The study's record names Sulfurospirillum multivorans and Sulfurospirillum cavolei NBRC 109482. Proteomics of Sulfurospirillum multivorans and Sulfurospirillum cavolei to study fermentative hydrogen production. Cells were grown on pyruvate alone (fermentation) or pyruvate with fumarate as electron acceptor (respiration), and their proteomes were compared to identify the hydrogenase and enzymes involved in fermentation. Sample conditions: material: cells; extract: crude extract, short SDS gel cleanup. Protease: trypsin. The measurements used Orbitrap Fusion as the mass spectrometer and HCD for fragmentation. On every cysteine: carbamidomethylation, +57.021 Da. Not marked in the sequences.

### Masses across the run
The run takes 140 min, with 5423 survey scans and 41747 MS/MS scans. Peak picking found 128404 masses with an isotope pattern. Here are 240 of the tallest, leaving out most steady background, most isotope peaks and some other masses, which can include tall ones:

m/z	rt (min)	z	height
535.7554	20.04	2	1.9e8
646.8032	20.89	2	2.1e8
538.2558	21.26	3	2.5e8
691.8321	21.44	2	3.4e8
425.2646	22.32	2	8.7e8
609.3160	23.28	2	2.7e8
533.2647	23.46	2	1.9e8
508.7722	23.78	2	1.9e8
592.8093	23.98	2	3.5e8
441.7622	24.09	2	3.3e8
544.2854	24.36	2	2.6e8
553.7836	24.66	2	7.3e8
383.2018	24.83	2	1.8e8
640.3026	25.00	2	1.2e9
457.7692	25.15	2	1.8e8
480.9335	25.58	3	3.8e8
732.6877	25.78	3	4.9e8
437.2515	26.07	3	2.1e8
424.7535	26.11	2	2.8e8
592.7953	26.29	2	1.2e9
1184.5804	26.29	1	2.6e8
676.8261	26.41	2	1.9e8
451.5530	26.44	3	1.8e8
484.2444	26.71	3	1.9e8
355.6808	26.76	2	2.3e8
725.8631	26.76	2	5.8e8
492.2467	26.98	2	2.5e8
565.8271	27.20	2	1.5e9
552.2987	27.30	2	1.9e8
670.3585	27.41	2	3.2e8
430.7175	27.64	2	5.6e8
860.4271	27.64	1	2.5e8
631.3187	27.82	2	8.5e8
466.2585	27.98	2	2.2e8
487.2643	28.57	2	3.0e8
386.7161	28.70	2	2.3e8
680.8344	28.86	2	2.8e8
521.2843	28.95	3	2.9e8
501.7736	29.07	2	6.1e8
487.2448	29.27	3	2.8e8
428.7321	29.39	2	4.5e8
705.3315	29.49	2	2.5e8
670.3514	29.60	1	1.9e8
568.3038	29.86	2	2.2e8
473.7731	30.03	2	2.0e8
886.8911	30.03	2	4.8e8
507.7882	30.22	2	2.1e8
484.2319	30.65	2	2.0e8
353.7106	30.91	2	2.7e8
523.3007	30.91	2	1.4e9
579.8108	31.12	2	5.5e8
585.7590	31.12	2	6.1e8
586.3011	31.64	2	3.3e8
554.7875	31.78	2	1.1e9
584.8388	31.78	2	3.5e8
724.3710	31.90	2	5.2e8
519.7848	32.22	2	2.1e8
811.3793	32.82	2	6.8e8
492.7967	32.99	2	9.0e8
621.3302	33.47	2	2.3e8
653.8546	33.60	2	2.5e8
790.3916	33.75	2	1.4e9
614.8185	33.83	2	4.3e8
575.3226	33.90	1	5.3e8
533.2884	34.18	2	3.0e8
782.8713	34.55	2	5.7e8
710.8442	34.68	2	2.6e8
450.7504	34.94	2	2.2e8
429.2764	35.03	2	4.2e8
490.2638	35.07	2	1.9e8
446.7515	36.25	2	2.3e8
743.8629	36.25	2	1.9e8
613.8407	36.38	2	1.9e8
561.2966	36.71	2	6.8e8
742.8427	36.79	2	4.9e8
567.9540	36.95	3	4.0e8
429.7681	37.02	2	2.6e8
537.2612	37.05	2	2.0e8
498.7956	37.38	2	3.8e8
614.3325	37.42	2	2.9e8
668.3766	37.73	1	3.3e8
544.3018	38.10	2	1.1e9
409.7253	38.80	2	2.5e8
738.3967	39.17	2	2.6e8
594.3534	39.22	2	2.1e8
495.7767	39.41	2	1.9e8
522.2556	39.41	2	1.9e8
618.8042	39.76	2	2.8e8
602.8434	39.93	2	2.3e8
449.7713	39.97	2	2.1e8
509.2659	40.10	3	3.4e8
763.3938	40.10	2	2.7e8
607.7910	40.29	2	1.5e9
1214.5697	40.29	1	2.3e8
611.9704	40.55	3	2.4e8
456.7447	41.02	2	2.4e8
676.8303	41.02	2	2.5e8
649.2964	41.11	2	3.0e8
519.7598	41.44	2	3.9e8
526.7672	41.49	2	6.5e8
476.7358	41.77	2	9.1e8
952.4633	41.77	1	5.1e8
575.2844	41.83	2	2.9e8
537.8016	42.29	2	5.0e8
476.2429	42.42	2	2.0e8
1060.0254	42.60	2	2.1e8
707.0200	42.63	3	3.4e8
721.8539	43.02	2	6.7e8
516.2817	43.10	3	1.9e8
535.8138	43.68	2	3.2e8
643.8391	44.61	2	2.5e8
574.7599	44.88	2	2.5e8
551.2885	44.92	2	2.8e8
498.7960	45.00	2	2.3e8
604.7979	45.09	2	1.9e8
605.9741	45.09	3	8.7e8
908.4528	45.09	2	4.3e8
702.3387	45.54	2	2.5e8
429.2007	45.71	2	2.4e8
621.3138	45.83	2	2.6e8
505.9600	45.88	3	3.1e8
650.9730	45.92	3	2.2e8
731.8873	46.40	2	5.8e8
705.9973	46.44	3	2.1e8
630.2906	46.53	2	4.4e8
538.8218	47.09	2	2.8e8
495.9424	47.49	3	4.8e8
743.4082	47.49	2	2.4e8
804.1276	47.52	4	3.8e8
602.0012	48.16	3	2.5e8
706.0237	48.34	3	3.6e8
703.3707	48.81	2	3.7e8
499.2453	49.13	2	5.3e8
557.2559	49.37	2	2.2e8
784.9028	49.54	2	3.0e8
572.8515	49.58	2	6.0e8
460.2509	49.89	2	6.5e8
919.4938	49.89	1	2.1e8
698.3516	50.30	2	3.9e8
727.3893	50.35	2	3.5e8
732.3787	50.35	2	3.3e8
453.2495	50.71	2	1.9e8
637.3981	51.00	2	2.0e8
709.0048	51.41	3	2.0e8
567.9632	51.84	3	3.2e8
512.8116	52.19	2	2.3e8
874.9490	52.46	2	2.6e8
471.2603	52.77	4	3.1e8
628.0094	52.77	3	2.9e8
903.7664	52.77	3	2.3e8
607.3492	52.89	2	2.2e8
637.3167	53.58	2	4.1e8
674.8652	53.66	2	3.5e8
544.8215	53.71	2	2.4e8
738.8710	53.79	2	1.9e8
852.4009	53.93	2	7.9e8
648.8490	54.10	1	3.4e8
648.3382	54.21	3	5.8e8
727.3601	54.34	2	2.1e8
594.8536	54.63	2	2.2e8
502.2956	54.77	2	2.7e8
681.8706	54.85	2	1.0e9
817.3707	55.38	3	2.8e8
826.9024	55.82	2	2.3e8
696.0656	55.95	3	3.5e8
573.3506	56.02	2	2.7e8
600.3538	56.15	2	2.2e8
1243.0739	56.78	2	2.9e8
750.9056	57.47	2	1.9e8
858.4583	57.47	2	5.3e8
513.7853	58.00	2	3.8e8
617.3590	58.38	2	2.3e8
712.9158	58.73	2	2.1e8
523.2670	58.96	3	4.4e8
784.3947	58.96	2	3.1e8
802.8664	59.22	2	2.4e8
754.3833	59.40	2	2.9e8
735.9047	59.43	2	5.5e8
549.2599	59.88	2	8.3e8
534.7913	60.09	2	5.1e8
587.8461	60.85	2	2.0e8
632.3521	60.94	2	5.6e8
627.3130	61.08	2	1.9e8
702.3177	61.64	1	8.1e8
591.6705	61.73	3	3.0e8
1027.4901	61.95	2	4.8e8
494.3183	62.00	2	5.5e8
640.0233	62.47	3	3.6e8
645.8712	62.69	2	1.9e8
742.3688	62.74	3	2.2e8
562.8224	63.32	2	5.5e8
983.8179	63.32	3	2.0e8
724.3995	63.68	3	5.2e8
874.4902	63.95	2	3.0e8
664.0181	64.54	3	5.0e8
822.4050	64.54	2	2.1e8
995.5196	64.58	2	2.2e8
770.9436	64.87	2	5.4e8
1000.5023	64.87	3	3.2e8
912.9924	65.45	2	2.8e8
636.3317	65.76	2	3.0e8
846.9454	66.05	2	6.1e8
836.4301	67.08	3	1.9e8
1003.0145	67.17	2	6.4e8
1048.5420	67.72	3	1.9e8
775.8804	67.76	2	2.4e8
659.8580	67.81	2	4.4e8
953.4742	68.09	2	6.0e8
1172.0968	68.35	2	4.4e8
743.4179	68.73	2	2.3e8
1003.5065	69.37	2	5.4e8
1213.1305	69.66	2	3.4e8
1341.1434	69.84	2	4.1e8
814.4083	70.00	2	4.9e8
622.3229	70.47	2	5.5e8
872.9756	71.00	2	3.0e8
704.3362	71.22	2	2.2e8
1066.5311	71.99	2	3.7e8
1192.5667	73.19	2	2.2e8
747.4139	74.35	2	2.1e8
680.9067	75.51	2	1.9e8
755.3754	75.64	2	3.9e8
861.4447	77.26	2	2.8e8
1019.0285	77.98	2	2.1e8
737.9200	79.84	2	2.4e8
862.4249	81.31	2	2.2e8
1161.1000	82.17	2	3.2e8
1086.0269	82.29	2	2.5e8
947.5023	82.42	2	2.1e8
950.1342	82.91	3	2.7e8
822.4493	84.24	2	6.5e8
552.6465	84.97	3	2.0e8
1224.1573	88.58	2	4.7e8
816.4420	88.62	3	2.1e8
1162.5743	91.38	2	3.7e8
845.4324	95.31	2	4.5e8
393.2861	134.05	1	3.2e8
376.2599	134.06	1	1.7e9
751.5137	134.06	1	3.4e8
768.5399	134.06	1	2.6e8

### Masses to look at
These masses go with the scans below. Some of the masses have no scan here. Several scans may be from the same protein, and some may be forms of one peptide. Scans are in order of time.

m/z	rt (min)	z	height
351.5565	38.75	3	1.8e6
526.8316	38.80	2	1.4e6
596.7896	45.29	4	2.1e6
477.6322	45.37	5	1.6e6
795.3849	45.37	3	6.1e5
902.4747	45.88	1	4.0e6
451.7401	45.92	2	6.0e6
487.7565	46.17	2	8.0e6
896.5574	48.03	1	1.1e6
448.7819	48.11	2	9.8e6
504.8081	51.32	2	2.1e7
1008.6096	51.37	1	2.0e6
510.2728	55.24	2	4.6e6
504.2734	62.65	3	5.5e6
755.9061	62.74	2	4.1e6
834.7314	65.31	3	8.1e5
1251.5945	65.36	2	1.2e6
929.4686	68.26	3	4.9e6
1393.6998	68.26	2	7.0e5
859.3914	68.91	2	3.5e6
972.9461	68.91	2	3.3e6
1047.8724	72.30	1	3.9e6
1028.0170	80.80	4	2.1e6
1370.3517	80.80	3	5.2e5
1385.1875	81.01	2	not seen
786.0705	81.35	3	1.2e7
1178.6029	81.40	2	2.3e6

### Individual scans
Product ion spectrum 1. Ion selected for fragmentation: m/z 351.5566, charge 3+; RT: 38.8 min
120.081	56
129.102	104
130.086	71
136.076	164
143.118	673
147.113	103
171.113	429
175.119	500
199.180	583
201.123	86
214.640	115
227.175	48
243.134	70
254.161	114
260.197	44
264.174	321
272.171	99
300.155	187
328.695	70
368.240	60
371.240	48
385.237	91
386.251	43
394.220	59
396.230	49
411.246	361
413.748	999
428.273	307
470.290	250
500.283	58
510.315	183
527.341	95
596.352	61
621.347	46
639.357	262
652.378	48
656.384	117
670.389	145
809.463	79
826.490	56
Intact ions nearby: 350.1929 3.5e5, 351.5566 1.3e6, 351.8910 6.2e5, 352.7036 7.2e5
Ranked matches:
- LIGLEVPRR	confident
Ions assigned: y1 +R (175.119); y3 +PR (428.273); y3++ (214.640); y4 +V (527.341); y4++ (264.174); y5 +E (656.384); y5++ (328.695); y6++ +L (385.237); y7 +G (826.490); y7++ (413.748); y8++ +I (470.290); b2 +LI (227.175); y3-NH3 (411.246); y4-NH3 (510.315); y5-NH3 (639.357); y7-NH3 (809.463); a2 (199.180); internal-IG-CO (143.118); internal-IG (171.113); internal-LE (243.134); internal-PR (254.161); internal-GLE (300.155)

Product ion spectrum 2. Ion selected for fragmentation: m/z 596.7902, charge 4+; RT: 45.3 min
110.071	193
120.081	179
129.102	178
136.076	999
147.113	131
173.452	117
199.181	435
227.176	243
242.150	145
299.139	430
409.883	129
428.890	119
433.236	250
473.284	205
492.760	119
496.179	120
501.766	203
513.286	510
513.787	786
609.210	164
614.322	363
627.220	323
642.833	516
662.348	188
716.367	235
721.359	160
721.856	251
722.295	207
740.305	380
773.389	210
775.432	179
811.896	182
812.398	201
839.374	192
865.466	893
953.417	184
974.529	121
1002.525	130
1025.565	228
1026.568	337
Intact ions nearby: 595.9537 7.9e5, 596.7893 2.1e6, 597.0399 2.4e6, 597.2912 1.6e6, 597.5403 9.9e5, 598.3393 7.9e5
Ranked matches:
- EDNHMIVNFGPQHPSAHGQLR	confident
Ions assigned: y4 (473.284); y8 (865.466); y8++ (433.236); y9 +H (1002.525); y9++ (501.766); y11++ +PQ (614.322); y11+++ (409.883); y12++ +G (642.833); y12+++ (428.890); y13++ +F (716.367); y14++ +N (773.389); b4 (496.179); b5 +M (627.220); b6 +I (740.305); b7 +V (839.374); b8 +N (953.417); y9-H2O++ (492.760); b5-H2O (609.210); b6-H2O (722.295); internal-QL (242.150); imm. H (110.071); imm. F (120.081)

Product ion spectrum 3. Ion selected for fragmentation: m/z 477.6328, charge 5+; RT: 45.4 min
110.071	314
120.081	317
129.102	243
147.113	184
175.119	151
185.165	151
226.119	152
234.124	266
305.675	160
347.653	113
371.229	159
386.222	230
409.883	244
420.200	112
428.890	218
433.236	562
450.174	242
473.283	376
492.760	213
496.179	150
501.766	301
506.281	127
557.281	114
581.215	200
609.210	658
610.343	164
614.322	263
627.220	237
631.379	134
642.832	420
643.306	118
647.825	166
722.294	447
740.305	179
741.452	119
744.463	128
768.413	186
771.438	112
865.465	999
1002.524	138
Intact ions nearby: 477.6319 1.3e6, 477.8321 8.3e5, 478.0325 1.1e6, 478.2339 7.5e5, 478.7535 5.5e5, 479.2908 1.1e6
Same neutral mass as scan 2, at another charge and at about the same time. The peaks in common include that scan's y8, y8++, y9, y9++, y11++, y11+++, y12++ and y12+++.
Ranked matches:
- EDNHMIVNFGPQHPSAHGQLR	confident
Ions assigned: y1 +R (175.119); y4 +GQL (473.283); y5 +H (610.343); y5++ (305.675); y7 +SA (768.413); y8 +P (865.465); y8++ (433.236); y9 +H (1002.524); y9++ (501.766); y11++ +PQ (614.322); y11+++ (409.883); y12++ +G (642.832); y12+++ (428.890); b4 (496.179); b5 +M (627.220); b6 +I (740.305); y9-H2O++ (492.760); y10-NH3++ (557.281); b5-H2O (609.210); b6-H2O (722.294); internal-PQ (226.119); internal-GPQH (420.200); imm. H (110.071); imm. F (120.081)

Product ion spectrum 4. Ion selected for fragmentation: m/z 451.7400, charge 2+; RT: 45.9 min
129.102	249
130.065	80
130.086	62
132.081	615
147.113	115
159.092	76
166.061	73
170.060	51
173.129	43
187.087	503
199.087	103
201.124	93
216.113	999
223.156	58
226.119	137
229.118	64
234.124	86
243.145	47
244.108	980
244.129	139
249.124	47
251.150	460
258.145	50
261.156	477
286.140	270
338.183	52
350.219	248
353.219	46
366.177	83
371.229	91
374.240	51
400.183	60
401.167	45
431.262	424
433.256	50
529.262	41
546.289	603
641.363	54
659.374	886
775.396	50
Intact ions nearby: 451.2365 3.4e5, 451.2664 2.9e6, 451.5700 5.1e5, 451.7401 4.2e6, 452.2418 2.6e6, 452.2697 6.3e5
Ranked matches:
- GWIDGLNK	confident
Ions assigned: y1 +K (147.113); y2 +N (261.156); y3 +L (374.240); y4 +G (431.262); y5 +D (546.289); y6 +I (659.374); b2 +GW (244.108); y1-H2O (129.102); y1-NH3 (130.086); y2-H2O (243.145); y2-NH3 (244.129); y5-NH3 (529.262); y6-H2O (641.363); a2 (216.113); internal-ID-CO (201.124); internal-ID (229.118); internal-IDG (286.140); internal-DGLN (400.183); imm. W (159.092)

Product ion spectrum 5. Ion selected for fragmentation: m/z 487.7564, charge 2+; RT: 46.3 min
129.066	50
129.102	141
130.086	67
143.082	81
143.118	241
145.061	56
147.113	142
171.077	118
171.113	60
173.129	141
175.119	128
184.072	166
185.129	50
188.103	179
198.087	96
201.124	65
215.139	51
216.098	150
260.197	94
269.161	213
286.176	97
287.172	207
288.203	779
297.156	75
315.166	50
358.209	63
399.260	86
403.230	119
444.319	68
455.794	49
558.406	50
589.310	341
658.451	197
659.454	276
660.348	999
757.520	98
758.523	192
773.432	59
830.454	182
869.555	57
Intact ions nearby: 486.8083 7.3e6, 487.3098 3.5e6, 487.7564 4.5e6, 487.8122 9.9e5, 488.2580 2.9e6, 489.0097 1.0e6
Ranked matches:
- GSGIAWDIR	confident
Ions assigned: y1 +R (175.119); y2 +I (288.203); y3 +D (403.230); y4 +W (589.310); y5 +A (660.348); y6 +I (773.432); y7 +G (830.454); b2 +GS (145.061); b4 +GI (315.166); b3-H2O (184.072); b4-H2O (297.156); a4 (287.172); internal-GI-CO (143.118); internal-GI (171.113); internal-IA (185.129)

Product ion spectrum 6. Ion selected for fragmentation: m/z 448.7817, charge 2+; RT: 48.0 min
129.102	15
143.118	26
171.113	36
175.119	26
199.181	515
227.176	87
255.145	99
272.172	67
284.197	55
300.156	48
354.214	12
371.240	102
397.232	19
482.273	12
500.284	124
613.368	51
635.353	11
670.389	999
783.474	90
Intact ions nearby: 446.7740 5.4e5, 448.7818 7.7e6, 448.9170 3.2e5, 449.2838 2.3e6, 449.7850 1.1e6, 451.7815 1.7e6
Against scan 1, the neutral mass is about 156.10 Da lighter. Recurring here: scan 1's b2 and y1. Shifted by that mass: that scan's y3 to 272.172 (y2 here), y4 to 371.240 (y3 here), y5 to 500.284 (y4 here), y7 to 670.389 (y6 here).
Ranked matches:
- LIGLEVPR	confident
Ions assigned: y1 +R (175.119); y2 +P (272.172); y3 +V (371.240); y4 +E (500.284); y5 +L (613.368); y6 +G (670.389); y7 +I (783.474); b2 +LI (227.176); b3 +G (284.197); y2-NH3 (255.145); y3-NH3 (354.214); y4-H2O (482.273); a2 (199.181); internal-IG-CO (143.118); internal-IG (171.113); internal-GLE (300.156)

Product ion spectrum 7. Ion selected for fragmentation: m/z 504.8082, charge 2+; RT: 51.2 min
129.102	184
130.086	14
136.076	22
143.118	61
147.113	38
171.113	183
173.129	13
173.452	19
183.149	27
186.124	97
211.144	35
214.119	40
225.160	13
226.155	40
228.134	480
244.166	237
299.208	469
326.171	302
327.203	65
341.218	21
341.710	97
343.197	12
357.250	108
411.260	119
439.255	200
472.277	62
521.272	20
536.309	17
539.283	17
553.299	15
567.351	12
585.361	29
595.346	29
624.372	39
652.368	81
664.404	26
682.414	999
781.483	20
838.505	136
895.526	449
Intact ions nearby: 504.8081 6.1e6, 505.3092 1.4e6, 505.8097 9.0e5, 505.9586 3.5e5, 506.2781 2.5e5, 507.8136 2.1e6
Ranked matches:
- IGGVPLDLPK	confident
Ions assigned: y1 +K (147.113); y2 +P (244.166); y3 +L (357.250); y4 +D (472.277); y5 +L (585.361); y6 +P (682.414); y6++ (341.710); y7 +V (781.483); y8 +G (838.505); y9 +G (895.526); b2 +IG (171.113); b3 +G (228.134); b4 +V (327.203); b7 +PLD (652.368); y1-H2O (129.102); y1-NH3 (130.086); y2-H2O (226.155); y5-H2O (567.351); y6-H2O (664.404); a2 (143.118); a4 (299.208); a7 (624.372); internal-PL-CO (183.149); internal-PL (211.144); internal-GGV (214.119); internal-PLD (326.171); internal-PLDL (439.255); internal-PLDLP (536.309)

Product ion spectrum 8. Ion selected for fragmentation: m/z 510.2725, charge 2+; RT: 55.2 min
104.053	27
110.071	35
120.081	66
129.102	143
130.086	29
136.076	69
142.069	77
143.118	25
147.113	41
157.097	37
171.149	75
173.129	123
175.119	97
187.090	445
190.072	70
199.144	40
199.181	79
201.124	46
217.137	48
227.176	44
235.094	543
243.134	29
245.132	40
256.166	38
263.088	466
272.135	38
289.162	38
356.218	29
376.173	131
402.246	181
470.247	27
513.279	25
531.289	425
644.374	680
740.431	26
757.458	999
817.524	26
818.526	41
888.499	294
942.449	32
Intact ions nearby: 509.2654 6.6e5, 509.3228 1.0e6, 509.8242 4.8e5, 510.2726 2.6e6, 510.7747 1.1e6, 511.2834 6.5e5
Ranked matches:
- MMLLELNR	confident
Ions assigned: y1 +R (175.119); y2 +N (289.162); y3 +L (402.246); y4 +E (531.289); y5 +L (644.374); y6 +L (757.458); y7 +M (888.499); b2 +MM (263.088); b3 +L (376.173); y2-NH3 (272.135); y4-H2O (513.279); y6-NH3 (740.431); a2 (235.094); internal-LL-CO (199.181); internal-ML-CO (217.137); internal-LL (227.176); internal-LE (243.134); internal-ML (245.132); internal-LLE (356.218); imm. M (104.053)

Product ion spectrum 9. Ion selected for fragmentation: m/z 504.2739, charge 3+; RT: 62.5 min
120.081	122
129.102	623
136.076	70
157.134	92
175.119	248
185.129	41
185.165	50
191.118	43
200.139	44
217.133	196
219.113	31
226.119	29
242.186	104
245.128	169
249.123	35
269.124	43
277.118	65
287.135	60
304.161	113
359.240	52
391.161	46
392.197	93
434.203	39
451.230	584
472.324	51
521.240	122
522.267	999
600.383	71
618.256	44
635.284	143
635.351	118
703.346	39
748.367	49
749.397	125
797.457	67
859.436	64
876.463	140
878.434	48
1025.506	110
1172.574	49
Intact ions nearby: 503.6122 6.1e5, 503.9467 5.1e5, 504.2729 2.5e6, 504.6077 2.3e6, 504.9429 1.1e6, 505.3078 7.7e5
Ranked matches:
- LKPFFENIAFER	confident
Ions assigned: y1 +R (175.119); y2 +E (304.161); y3 +F (451.230); y3++ (226.119); y4 +A (522.267); y5 +I (635.351); y6 +N (749.397); y7 +E (878.434); y8 +F (1025.506); y9 +F (1172.574); b2 +LK (242.186); b7 (876.463); y2-NH3 (287.135); y3-NH3 (434.203); b7-NH3 (859.436); internal-IA-CO (157.134); internal-IA (185.129); internal-AF-CO (191.118); internal-PF-CO (217.133); internal-AF (219.113); internal-PF (245.128); internal-FE-CO (249.123); internal-FE (277.118); internal-FEN (391.161); internal-PFF (392.197); internal-PFFE (521.240); internal-PFFEN (635.284); internal-PFFENI (748.367); imm. F (120.081)

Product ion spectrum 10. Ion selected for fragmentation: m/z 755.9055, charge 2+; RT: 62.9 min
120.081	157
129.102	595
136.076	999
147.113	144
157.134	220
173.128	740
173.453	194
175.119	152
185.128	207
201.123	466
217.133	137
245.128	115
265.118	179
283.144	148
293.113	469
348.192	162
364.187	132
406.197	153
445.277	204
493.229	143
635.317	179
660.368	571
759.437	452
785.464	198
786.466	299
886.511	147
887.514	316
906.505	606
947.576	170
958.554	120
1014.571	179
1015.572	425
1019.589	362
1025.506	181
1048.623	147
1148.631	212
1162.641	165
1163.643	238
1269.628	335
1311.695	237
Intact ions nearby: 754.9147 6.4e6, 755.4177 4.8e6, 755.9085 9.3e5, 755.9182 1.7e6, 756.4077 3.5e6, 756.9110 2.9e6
Ranked matches:
- LKPFFENIAFER	probable
Ions assigned: y1 +R (175.119); y8 (1025.506); y10 +PF (1269.628); y10++ (635.317); imm. F (120.081)

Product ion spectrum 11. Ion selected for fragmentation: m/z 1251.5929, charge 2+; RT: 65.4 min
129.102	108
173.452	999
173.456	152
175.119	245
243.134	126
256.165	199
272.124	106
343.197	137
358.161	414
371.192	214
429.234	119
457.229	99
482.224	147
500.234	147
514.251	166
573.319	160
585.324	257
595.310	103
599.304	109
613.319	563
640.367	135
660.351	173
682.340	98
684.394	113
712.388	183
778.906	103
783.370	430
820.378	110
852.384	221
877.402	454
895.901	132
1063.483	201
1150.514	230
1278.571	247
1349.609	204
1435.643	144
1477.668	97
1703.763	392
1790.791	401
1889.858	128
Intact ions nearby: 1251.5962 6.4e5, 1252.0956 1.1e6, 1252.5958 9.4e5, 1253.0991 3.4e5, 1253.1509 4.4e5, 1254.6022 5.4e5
Ranked matches:
- LEDVGVVSPEQAQSWGCSGPMLR	confident
Ions assigned: y1 +R (175.119); y5 (573.319); y6 +S (660.351); y7 +C (820.378); y8 +G (877.402); y9 +W (1063.483); y10 +S (1150.514); y11 +Q (1278.571); y12 +A (1349.609); y13 +Q (1477.668); y15 +PE (1703.763); y15++ (852.384); y16 +S (1790.791); y16++ (895.901); y17 +V (1889.858); b2 +LE (243.134); b3 +D (358.161); b4 +V (457.229); b5 +G (514.251); b6 +V (613.319); b7 +V (712.388); b6-H2O (595.310); a4 (429.234); a6 (585.324); a7 (684.394); internal-VGV (256.165); internal-DVG (272.124); internal-GVVS (343.197); internal-DVGV (371.192)

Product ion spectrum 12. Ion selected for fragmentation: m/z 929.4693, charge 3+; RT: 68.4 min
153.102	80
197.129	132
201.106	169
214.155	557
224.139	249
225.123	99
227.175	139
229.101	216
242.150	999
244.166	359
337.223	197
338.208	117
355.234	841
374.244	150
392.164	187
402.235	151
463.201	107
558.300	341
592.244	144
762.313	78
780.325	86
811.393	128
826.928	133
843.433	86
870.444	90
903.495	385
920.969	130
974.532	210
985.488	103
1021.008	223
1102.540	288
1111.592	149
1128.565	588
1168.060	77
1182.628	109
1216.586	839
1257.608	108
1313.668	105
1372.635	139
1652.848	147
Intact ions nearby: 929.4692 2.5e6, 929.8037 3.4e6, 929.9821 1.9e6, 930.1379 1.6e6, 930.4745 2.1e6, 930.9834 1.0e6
Ranked matches:
- QLIPMYAETSPEIMAHAPQYISAPK	confident
Ions assigned: y2 +PK (244.166); y4 +SA (402.235); y8 (903.495); y9 +A (974.532); y10 +H (1111.592); y11 +A (1182.628); y12 +M (1313.668); y15 +PEI (1652.848); y15++ (826.928); y16++ +S (870.444); y17++ +T (920.969); y18++ +E (985.488); y19++ +A (1021.008); y20++ +Y (1102.540); y21++ +M (1168.060); y22++ +P (1216.586); y22+++ (811.393); b2 +QL (242.150); b3 +I (355.234); b2-H2O (224.139); b2-NH3 (225.123); b3-H2O (337.223); b3-NH3 (338.208); a2 (214.155); internal-PM-CO (201.106); internal-LI (227.175); internal-PM (229.101); internal-PMY (392.164); internal-PMYA (463.201); internal-PMYAE (592.244)

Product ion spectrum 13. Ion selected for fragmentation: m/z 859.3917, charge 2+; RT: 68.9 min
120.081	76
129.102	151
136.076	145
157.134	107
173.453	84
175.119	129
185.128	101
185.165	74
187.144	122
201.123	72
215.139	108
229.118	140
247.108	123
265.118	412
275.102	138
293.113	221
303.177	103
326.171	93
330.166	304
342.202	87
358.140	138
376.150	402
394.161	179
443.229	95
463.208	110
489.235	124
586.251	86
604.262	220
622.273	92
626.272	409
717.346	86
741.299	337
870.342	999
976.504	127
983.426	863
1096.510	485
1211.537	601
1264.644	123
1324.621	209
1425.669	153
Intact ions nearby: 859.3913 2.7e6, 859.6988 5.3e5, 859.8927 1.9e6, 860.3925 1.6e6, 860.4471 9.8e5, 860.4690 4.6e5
Ranked matches:
- EYTLDLIEDYCGAR	confident
Ions assigned: y1 +R (175.119); y3 +GA (303.177); y4 +C (463.208); y5 +Y (626.272); y6 +D (741.299); y7 +E (870.342); y8 +I (983.426); y9 +L (1096.510); y10 +D (1211.537); y11 +L (1324.621); y12 +T (1425.669); b2 +EY (293.113); b3 +T (394.161); b5 +LD (622.273); b2-H2O (275.102); b3-H2O (376.150); b4-H2O (489.235); b5-H2O (604.262); b6-H2O (717.346); a2 (265.118); internal-TL-CO (187.144); internal-LD-CO (201.123); internal-TL (215.139); internal-LD (229.118); internal-TLD (330.166); internal-LDL (342.202); imm. Y (136.076)

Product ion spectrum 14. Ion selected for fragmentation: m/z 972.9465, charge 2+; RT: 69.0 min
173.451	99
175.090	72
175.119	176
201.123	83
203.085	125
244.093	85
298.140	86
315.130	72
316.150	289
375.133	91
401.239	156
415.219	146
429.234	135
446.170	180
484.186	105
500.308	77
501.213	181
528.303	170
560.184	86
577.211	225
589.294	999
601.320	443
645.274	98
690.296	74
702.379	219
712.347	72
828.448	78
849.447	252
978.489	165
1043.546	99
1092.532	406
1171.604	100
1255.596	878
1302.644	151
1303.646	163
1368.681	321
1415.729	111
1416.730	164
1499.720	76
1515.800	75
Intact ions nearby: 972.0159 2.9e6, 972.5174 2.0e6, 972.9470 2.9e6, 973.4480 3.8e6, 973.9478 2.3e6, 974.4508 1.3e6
Ranked matches:
- MAENMIYNEFLPTTDR	confident
Ions assigned: y1 +R (175.119); y5 (589.294); y6 +L (702.379); y7 +F (849.447); y8 +E (978.489); y9 +N (1092.532); y10 +Y (1255.596); y11 +I (1368.681); y12 +M (1499.720); b2 +MA (203.085); b4 +EN (446.170); b5 +M (577.211); b6 +I (690.296); b5-NH3 (560.184); a2 (175.090); internal-EN (244.093); internal-AEN (315.130); internal-ENM (375.133)
Probably co-isolated: LSDIVLMQDVVQPEVEK/2 at m/z 971.51, with b2 (201.123); b3 (316.150); b4 (429.234); b5 (528.303); y5 (601.320); y7 (828.448)

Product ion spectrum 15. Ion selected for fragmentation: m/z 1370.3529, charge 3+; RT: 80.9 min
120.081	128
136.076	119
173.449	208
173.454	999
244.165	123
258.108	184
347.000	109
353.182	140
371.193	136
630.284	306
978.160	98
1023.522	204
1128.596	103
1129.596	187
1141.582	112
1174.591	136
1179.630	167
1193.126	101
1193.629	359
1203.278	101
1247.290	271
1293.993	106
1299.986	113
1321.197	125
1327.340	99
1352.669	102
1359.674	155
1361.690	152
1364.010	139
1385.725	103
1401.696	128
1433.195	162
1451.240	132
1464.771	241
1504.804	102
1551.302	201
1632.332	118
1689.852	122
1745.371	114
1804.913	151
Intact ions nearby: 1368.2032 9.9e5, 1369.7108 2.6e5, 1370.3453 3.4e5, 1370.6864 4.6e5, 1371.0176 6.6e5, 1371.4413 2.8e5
Ranked matches:
- EQIMTQNYSLMQ(deam)HFVLVTQGMRPPVGEVYVATESPK	likely
- EQIMTQNYSLMQHFVLVTQGMRPPVGEVYVATESPK at M+1	unlikely
The extra dalton could be deamidation or an isotope peak.
Ions assigned (top candidate): y2 +PK (244.165); y19++ (1023.522); y21++ +LV (1129.596); y24++ +HFV (1321.197); y25++ +Q(deam) (1385.725); y26++ +M (1451.240); y28++ +SL (1551.302); y35+++ (1327.340); b2 +EQ (258.108); b3 +I (371.193); y31-NH3++ (1745.371); b3-H2O (353.182); imm. F (120.081); imm. Y (136.076)

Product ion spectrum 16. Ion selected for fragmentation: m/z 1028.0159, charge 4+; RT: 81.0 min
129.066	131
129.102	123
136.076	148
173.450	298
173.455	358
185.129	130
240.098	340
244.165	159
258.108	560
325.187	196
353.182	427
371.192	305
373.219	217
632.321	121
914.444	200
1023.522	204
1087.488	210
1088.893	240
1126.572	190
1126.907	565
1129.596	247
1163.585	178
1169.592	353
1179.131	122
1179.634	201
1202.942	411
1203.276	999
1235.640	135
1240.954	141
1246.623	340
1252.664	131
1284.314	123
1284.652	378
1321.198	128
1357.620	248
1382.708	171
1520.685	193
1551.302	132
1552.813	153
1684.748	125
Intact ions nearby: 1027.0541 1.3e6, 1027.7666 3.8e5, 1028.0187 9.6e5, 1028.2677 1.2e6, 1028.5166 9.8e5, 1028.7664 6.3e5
Ranked matches:
- EQIMTQNYSLMQHFVLVTQGMRPPVGEVYVATESPK at M+1	probable
Ions assigned: y2 +PK (244.165); y6 (632.321); y19++ (1023.522); y21++ +LV (1129.596); y22++ +V (1179.131); y23++ +F (1252.664); y24++ +H (1321.198); y32+++ (1202.942); y33+++ +M (1246.623); y34+++ +I (1284.314); b2 +EQ (258.108); b3 +I (371.192); y1-H2O (129.102); b2-H2O (240.098); b3-H2O (353.182); imm. Y (136.076); y22++ iso1 (1179.634); y32+++ iso1 (1203.276); y34+++ iso1 (1284.652)

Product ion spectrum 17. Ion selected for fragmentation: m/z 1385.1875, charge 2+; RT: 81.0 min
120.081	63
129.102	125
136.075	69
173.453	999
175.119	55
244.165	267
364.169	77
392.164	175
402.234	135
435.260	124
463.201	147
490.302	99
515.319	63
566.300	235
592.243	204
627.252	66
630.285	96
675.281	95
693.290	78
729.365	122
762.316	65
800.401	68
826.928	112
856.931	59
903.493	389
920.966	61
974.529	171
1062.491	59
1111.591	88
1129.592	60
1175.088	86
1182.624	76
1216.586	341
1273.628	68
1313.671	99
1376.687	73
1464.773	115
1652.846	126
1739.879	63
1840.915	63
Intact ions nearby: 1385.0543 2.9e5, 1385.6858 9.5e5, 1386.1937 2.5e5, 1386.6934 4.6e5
Against scan 12, the neutral mass is about 17.03 Da lighter. Shared peaks include scan 12's y9, y10, y11, y12, y15, y15++, y17++ and y22++.
Ranked matches:
- (pyro)-QLIPMYAETSPEIMAHAPQYISAPK	confident
Ions assigned: y2 +PK (244.165); y4 +SA (402.234); y5 +I (515.319); y8 +PQY (903.493); y9 +A (974.529); y10 +H (1111.591); y11 +A (1182.624); y12 +M (1313.671); y15 +PEI (1652.846); y15++ (826.928); y16 +S (1739.879); y17 +T (1840.915); y17++ (920.966); y22++ (1216.586); b4 (435.260); b5 +M (566.300); b6 +Y (729.365); b7 +A (800.401); y1-H2O (129.102); internal-PMY (392.164); internal-PMYA (463.201); internal-PMYAE (592.243); internal-PMYAET (693.290); imm. Y (136.075)

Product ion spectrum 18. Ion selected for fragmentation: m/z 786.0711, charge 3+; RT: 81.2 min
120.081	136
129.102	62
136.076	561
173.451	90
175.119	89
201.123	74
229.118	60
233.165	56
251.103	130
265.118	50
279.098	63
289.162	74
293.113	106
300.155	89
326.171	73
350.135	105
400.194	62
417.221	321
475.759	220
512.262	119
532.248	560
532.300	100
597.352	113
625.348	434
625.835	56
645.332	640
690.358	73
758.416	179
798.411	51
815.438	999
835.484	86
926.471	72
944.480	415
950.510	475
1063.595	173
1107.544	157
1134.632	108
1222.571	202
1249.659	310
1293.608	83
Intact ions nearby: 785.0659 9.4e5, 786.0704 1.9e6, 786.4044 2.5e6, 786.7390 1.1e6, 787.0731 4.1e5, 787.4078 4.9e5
Ranked matches:
- FINHLPLDIADYEGLLDQNR	confident
Ions assigned: y1 +R (175.119); y2 +N (289.162); y3 +Q (417.221); y4 +D (532.248); y5 +L (645.332); y6 +L (758.416); y7 +G (815.438); y8 +E (944.480); y9 +Y (1107.544); y10 +D (1222.571); y11 +A (1293.608); b4 (512.262); b5 +L (625.348); b7 +PL (835.484); b8 +D (950.510); b8++ (475.759); b9 +I (1063.595); b9++ (532.300); b10 +A (1134.632); b11 +D (1249.659); y3-NH3 (400.194); y7-NH3 (798.411); y8-H2O (926.471); a2 (233.165); a5 (597.352); internal-LD-CO (201.123); internal-LD (229.118); internal-DY-CO (251.103); internal-YE-CO (265.118); internal-DY (279.098); internal-YE (293.113); internal-DIA (300.155); internal-PLD (326.171); internal-ADY (350.135); imm. F (120.081); imm. Y (136.076)

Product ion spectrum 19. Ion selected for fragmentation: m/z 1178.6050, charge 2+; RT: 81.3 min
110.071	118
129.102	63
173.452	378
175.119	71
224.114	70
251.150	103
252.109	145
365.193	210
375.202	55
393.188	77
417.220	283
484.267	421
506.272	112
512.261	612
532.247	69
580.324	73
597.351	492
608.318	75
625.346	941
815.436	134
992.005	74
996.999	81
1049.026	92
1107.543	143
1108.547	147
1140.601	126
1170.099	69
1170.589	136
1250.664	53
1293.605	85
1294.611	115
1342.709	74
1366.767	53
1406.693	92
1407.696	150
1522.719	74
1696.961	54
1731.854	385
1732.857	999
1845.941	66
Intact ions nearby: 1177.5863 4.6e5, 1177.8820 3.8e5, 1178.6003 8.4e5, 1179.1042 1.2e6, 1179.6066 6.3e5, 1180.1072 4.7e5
Same neutral mass as scan 18, at another charge and at about the same time. Recurring here: that scan's b4, b5, y1, y3, y4, y7, y9 and y11.
Ranked matches:
- FINHLPLDIADYEGLLDQNR	confident
Ions assigned: y1 +R (175.119); y3 +QN (417.220); y4 +D (532.247); y7 +GLL (815.436); y9 +YE (1107.543); y11 +AD (1293.605); y12 +I (1406.693); y15 +PLD (1731.854); b3 +FIN (375.202); b4 +H (512.261); b5 +L (625.346); b5-NH3 (608.318); a4 (484.267); a5 (597.351); internal-NH-CO (224.114); internal-HL (251.150); internal-NH (252.109); internal-INH (365.193); imm. H (110.071); y9 iso1 (1108.547); y11 iso1 (1294.611); y12 iso1 (1407.696)

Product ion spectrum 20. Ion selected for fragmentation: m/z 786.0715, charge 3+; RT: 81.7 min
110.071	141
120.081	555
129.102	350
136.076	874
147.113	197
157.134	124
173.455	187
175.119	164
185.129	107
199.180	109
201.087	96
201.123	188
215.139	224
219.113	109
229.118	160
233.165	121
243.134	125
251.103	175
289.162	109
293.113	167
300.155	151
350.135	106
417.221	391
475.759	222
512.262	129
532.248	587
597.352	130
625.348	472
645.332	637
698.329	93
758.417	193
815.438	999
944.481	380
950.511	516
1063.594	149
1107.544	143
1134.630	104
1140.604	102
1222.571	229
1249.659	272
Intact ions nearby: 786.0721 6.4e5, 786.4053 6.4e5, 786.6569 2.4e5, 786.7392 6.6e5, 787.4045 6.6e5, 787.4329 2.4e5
Same precursor as scan 18. Shared peaks include that scan's y3, y4, y5, y6, y7, y8, y9 and y10.
Ranked matches:
- FINHLPLDIADYEGLLDQNR	confident
Ions assigned: y1 +R (175.119); y2 +N (289.162); y3 +Q (417.221); y4 +D (532.248); y5 +L (645.332); y6 +L (758.417); y7 +G (815.438); y8 +E (944.481); y9 +Y (1107.544); y10 +D (1222.571); b4 (512.262); b5 +L (625.348); b8 +PLD (950.511); b8++ (475.759); b9 +I (1063.594); b10 +A (1134.630); b11 +D (1249.659); a2 (233.165); a5 (597.352); internal-IA-CO (157.134); internal-IA (185.129); internal-LD-CO (201.123); internal-LD (229.118); internal-YE (293.113); internal-DIA (300.155); internal-ADY (350.135); imm. H (110.071); imm. F (120.081); imm. Y (136.076)

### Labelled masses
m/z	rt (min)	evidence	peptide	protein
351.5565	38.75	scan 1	LIGLEVPRR	nuoD
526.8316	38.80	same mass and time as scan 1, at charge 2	LIGLEVPRR	nuoD
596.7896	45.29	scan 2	EDNHMIVNFGPQHPSAHGQLR	nuoD
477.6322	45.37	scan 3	EDNHMIVNFGPQHPSAHGQLR	nuoD
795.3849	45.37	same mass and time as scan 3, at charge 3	EDNHMIVNFGPQHPSAHGQLR	nuoD
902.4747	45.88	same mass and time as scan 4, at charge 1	GWIDGLNK	nuoD
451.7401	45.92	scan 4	GWIDGLNK	nuoD
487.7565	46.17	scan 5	GSGIAWDIR	nuoD
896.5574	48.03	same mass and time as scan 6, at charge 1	LIGLEVPR	nuoD
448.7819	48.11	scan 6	LIGLEVPR	nuoD
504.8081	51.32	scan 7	IGGVPLDLPK	nuoD
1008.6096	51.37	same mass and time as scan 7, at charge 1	IGGVPLDLPK	nuoD
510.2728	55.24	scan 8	MMLLELNR	nuoD
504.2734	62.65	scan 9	LKPFFENIAFER	nuoD
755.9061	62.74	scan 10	LKPFFENIAFER	nuoD
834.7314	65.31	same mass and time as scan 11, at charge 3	LEDVGVVSPEQAQSWGCSGPMLR	nuoD
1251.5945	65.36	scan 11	LEDVGVVSPEQAQSWGCSGPMLR	nuoD
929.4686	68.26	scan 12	QLIPMYAETSPEIMAHAPQYISAPK	nuoD
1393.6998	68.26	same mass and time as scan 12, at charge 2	QLIPMYAETSPEIMAHAPQYISAPK	nuoD
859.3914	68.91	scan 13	EYTLDLIEDYCGAR	nuoD
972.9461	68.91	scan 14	MAENMIYNEFLPTTDR	nuoD
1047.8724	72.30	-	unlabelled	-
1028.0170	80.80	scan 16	EQIMTQNYSLMQHFVLVTQGMRPPVGEVYVATESPK at M+1	nuoD
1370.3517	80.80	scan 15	EQIMTQNYSLMQ(deam)HFVLVTQGMRPPVGEVYVATESPK (uncertain)	nuoD
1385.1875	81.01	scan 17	(pyro)-QLIPMYAETSPEIMAHAPQYISAPK	nuoD
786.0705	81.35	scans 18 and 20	FINHLPLDIADYEGLLDQNR	nuoD
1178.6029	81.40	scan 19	FINHLPLDIADYEGLLDQNR	nuoD

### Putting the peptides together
- Scans 1, 2, 3, 4, 5, 6, 7, 8, 9, 10, 11, 12, 13, 14, 15, 16, 17, 18, 19 and 20: 14 peptides of NADH-quinone oxidoreductase subunit D (nuoD, A0AA86AIU8). These scans cover residues 7-39, 66-81, 101-109, 115-122, 151-164, 172-209, 215-246 and 289-349 of its 408 residues.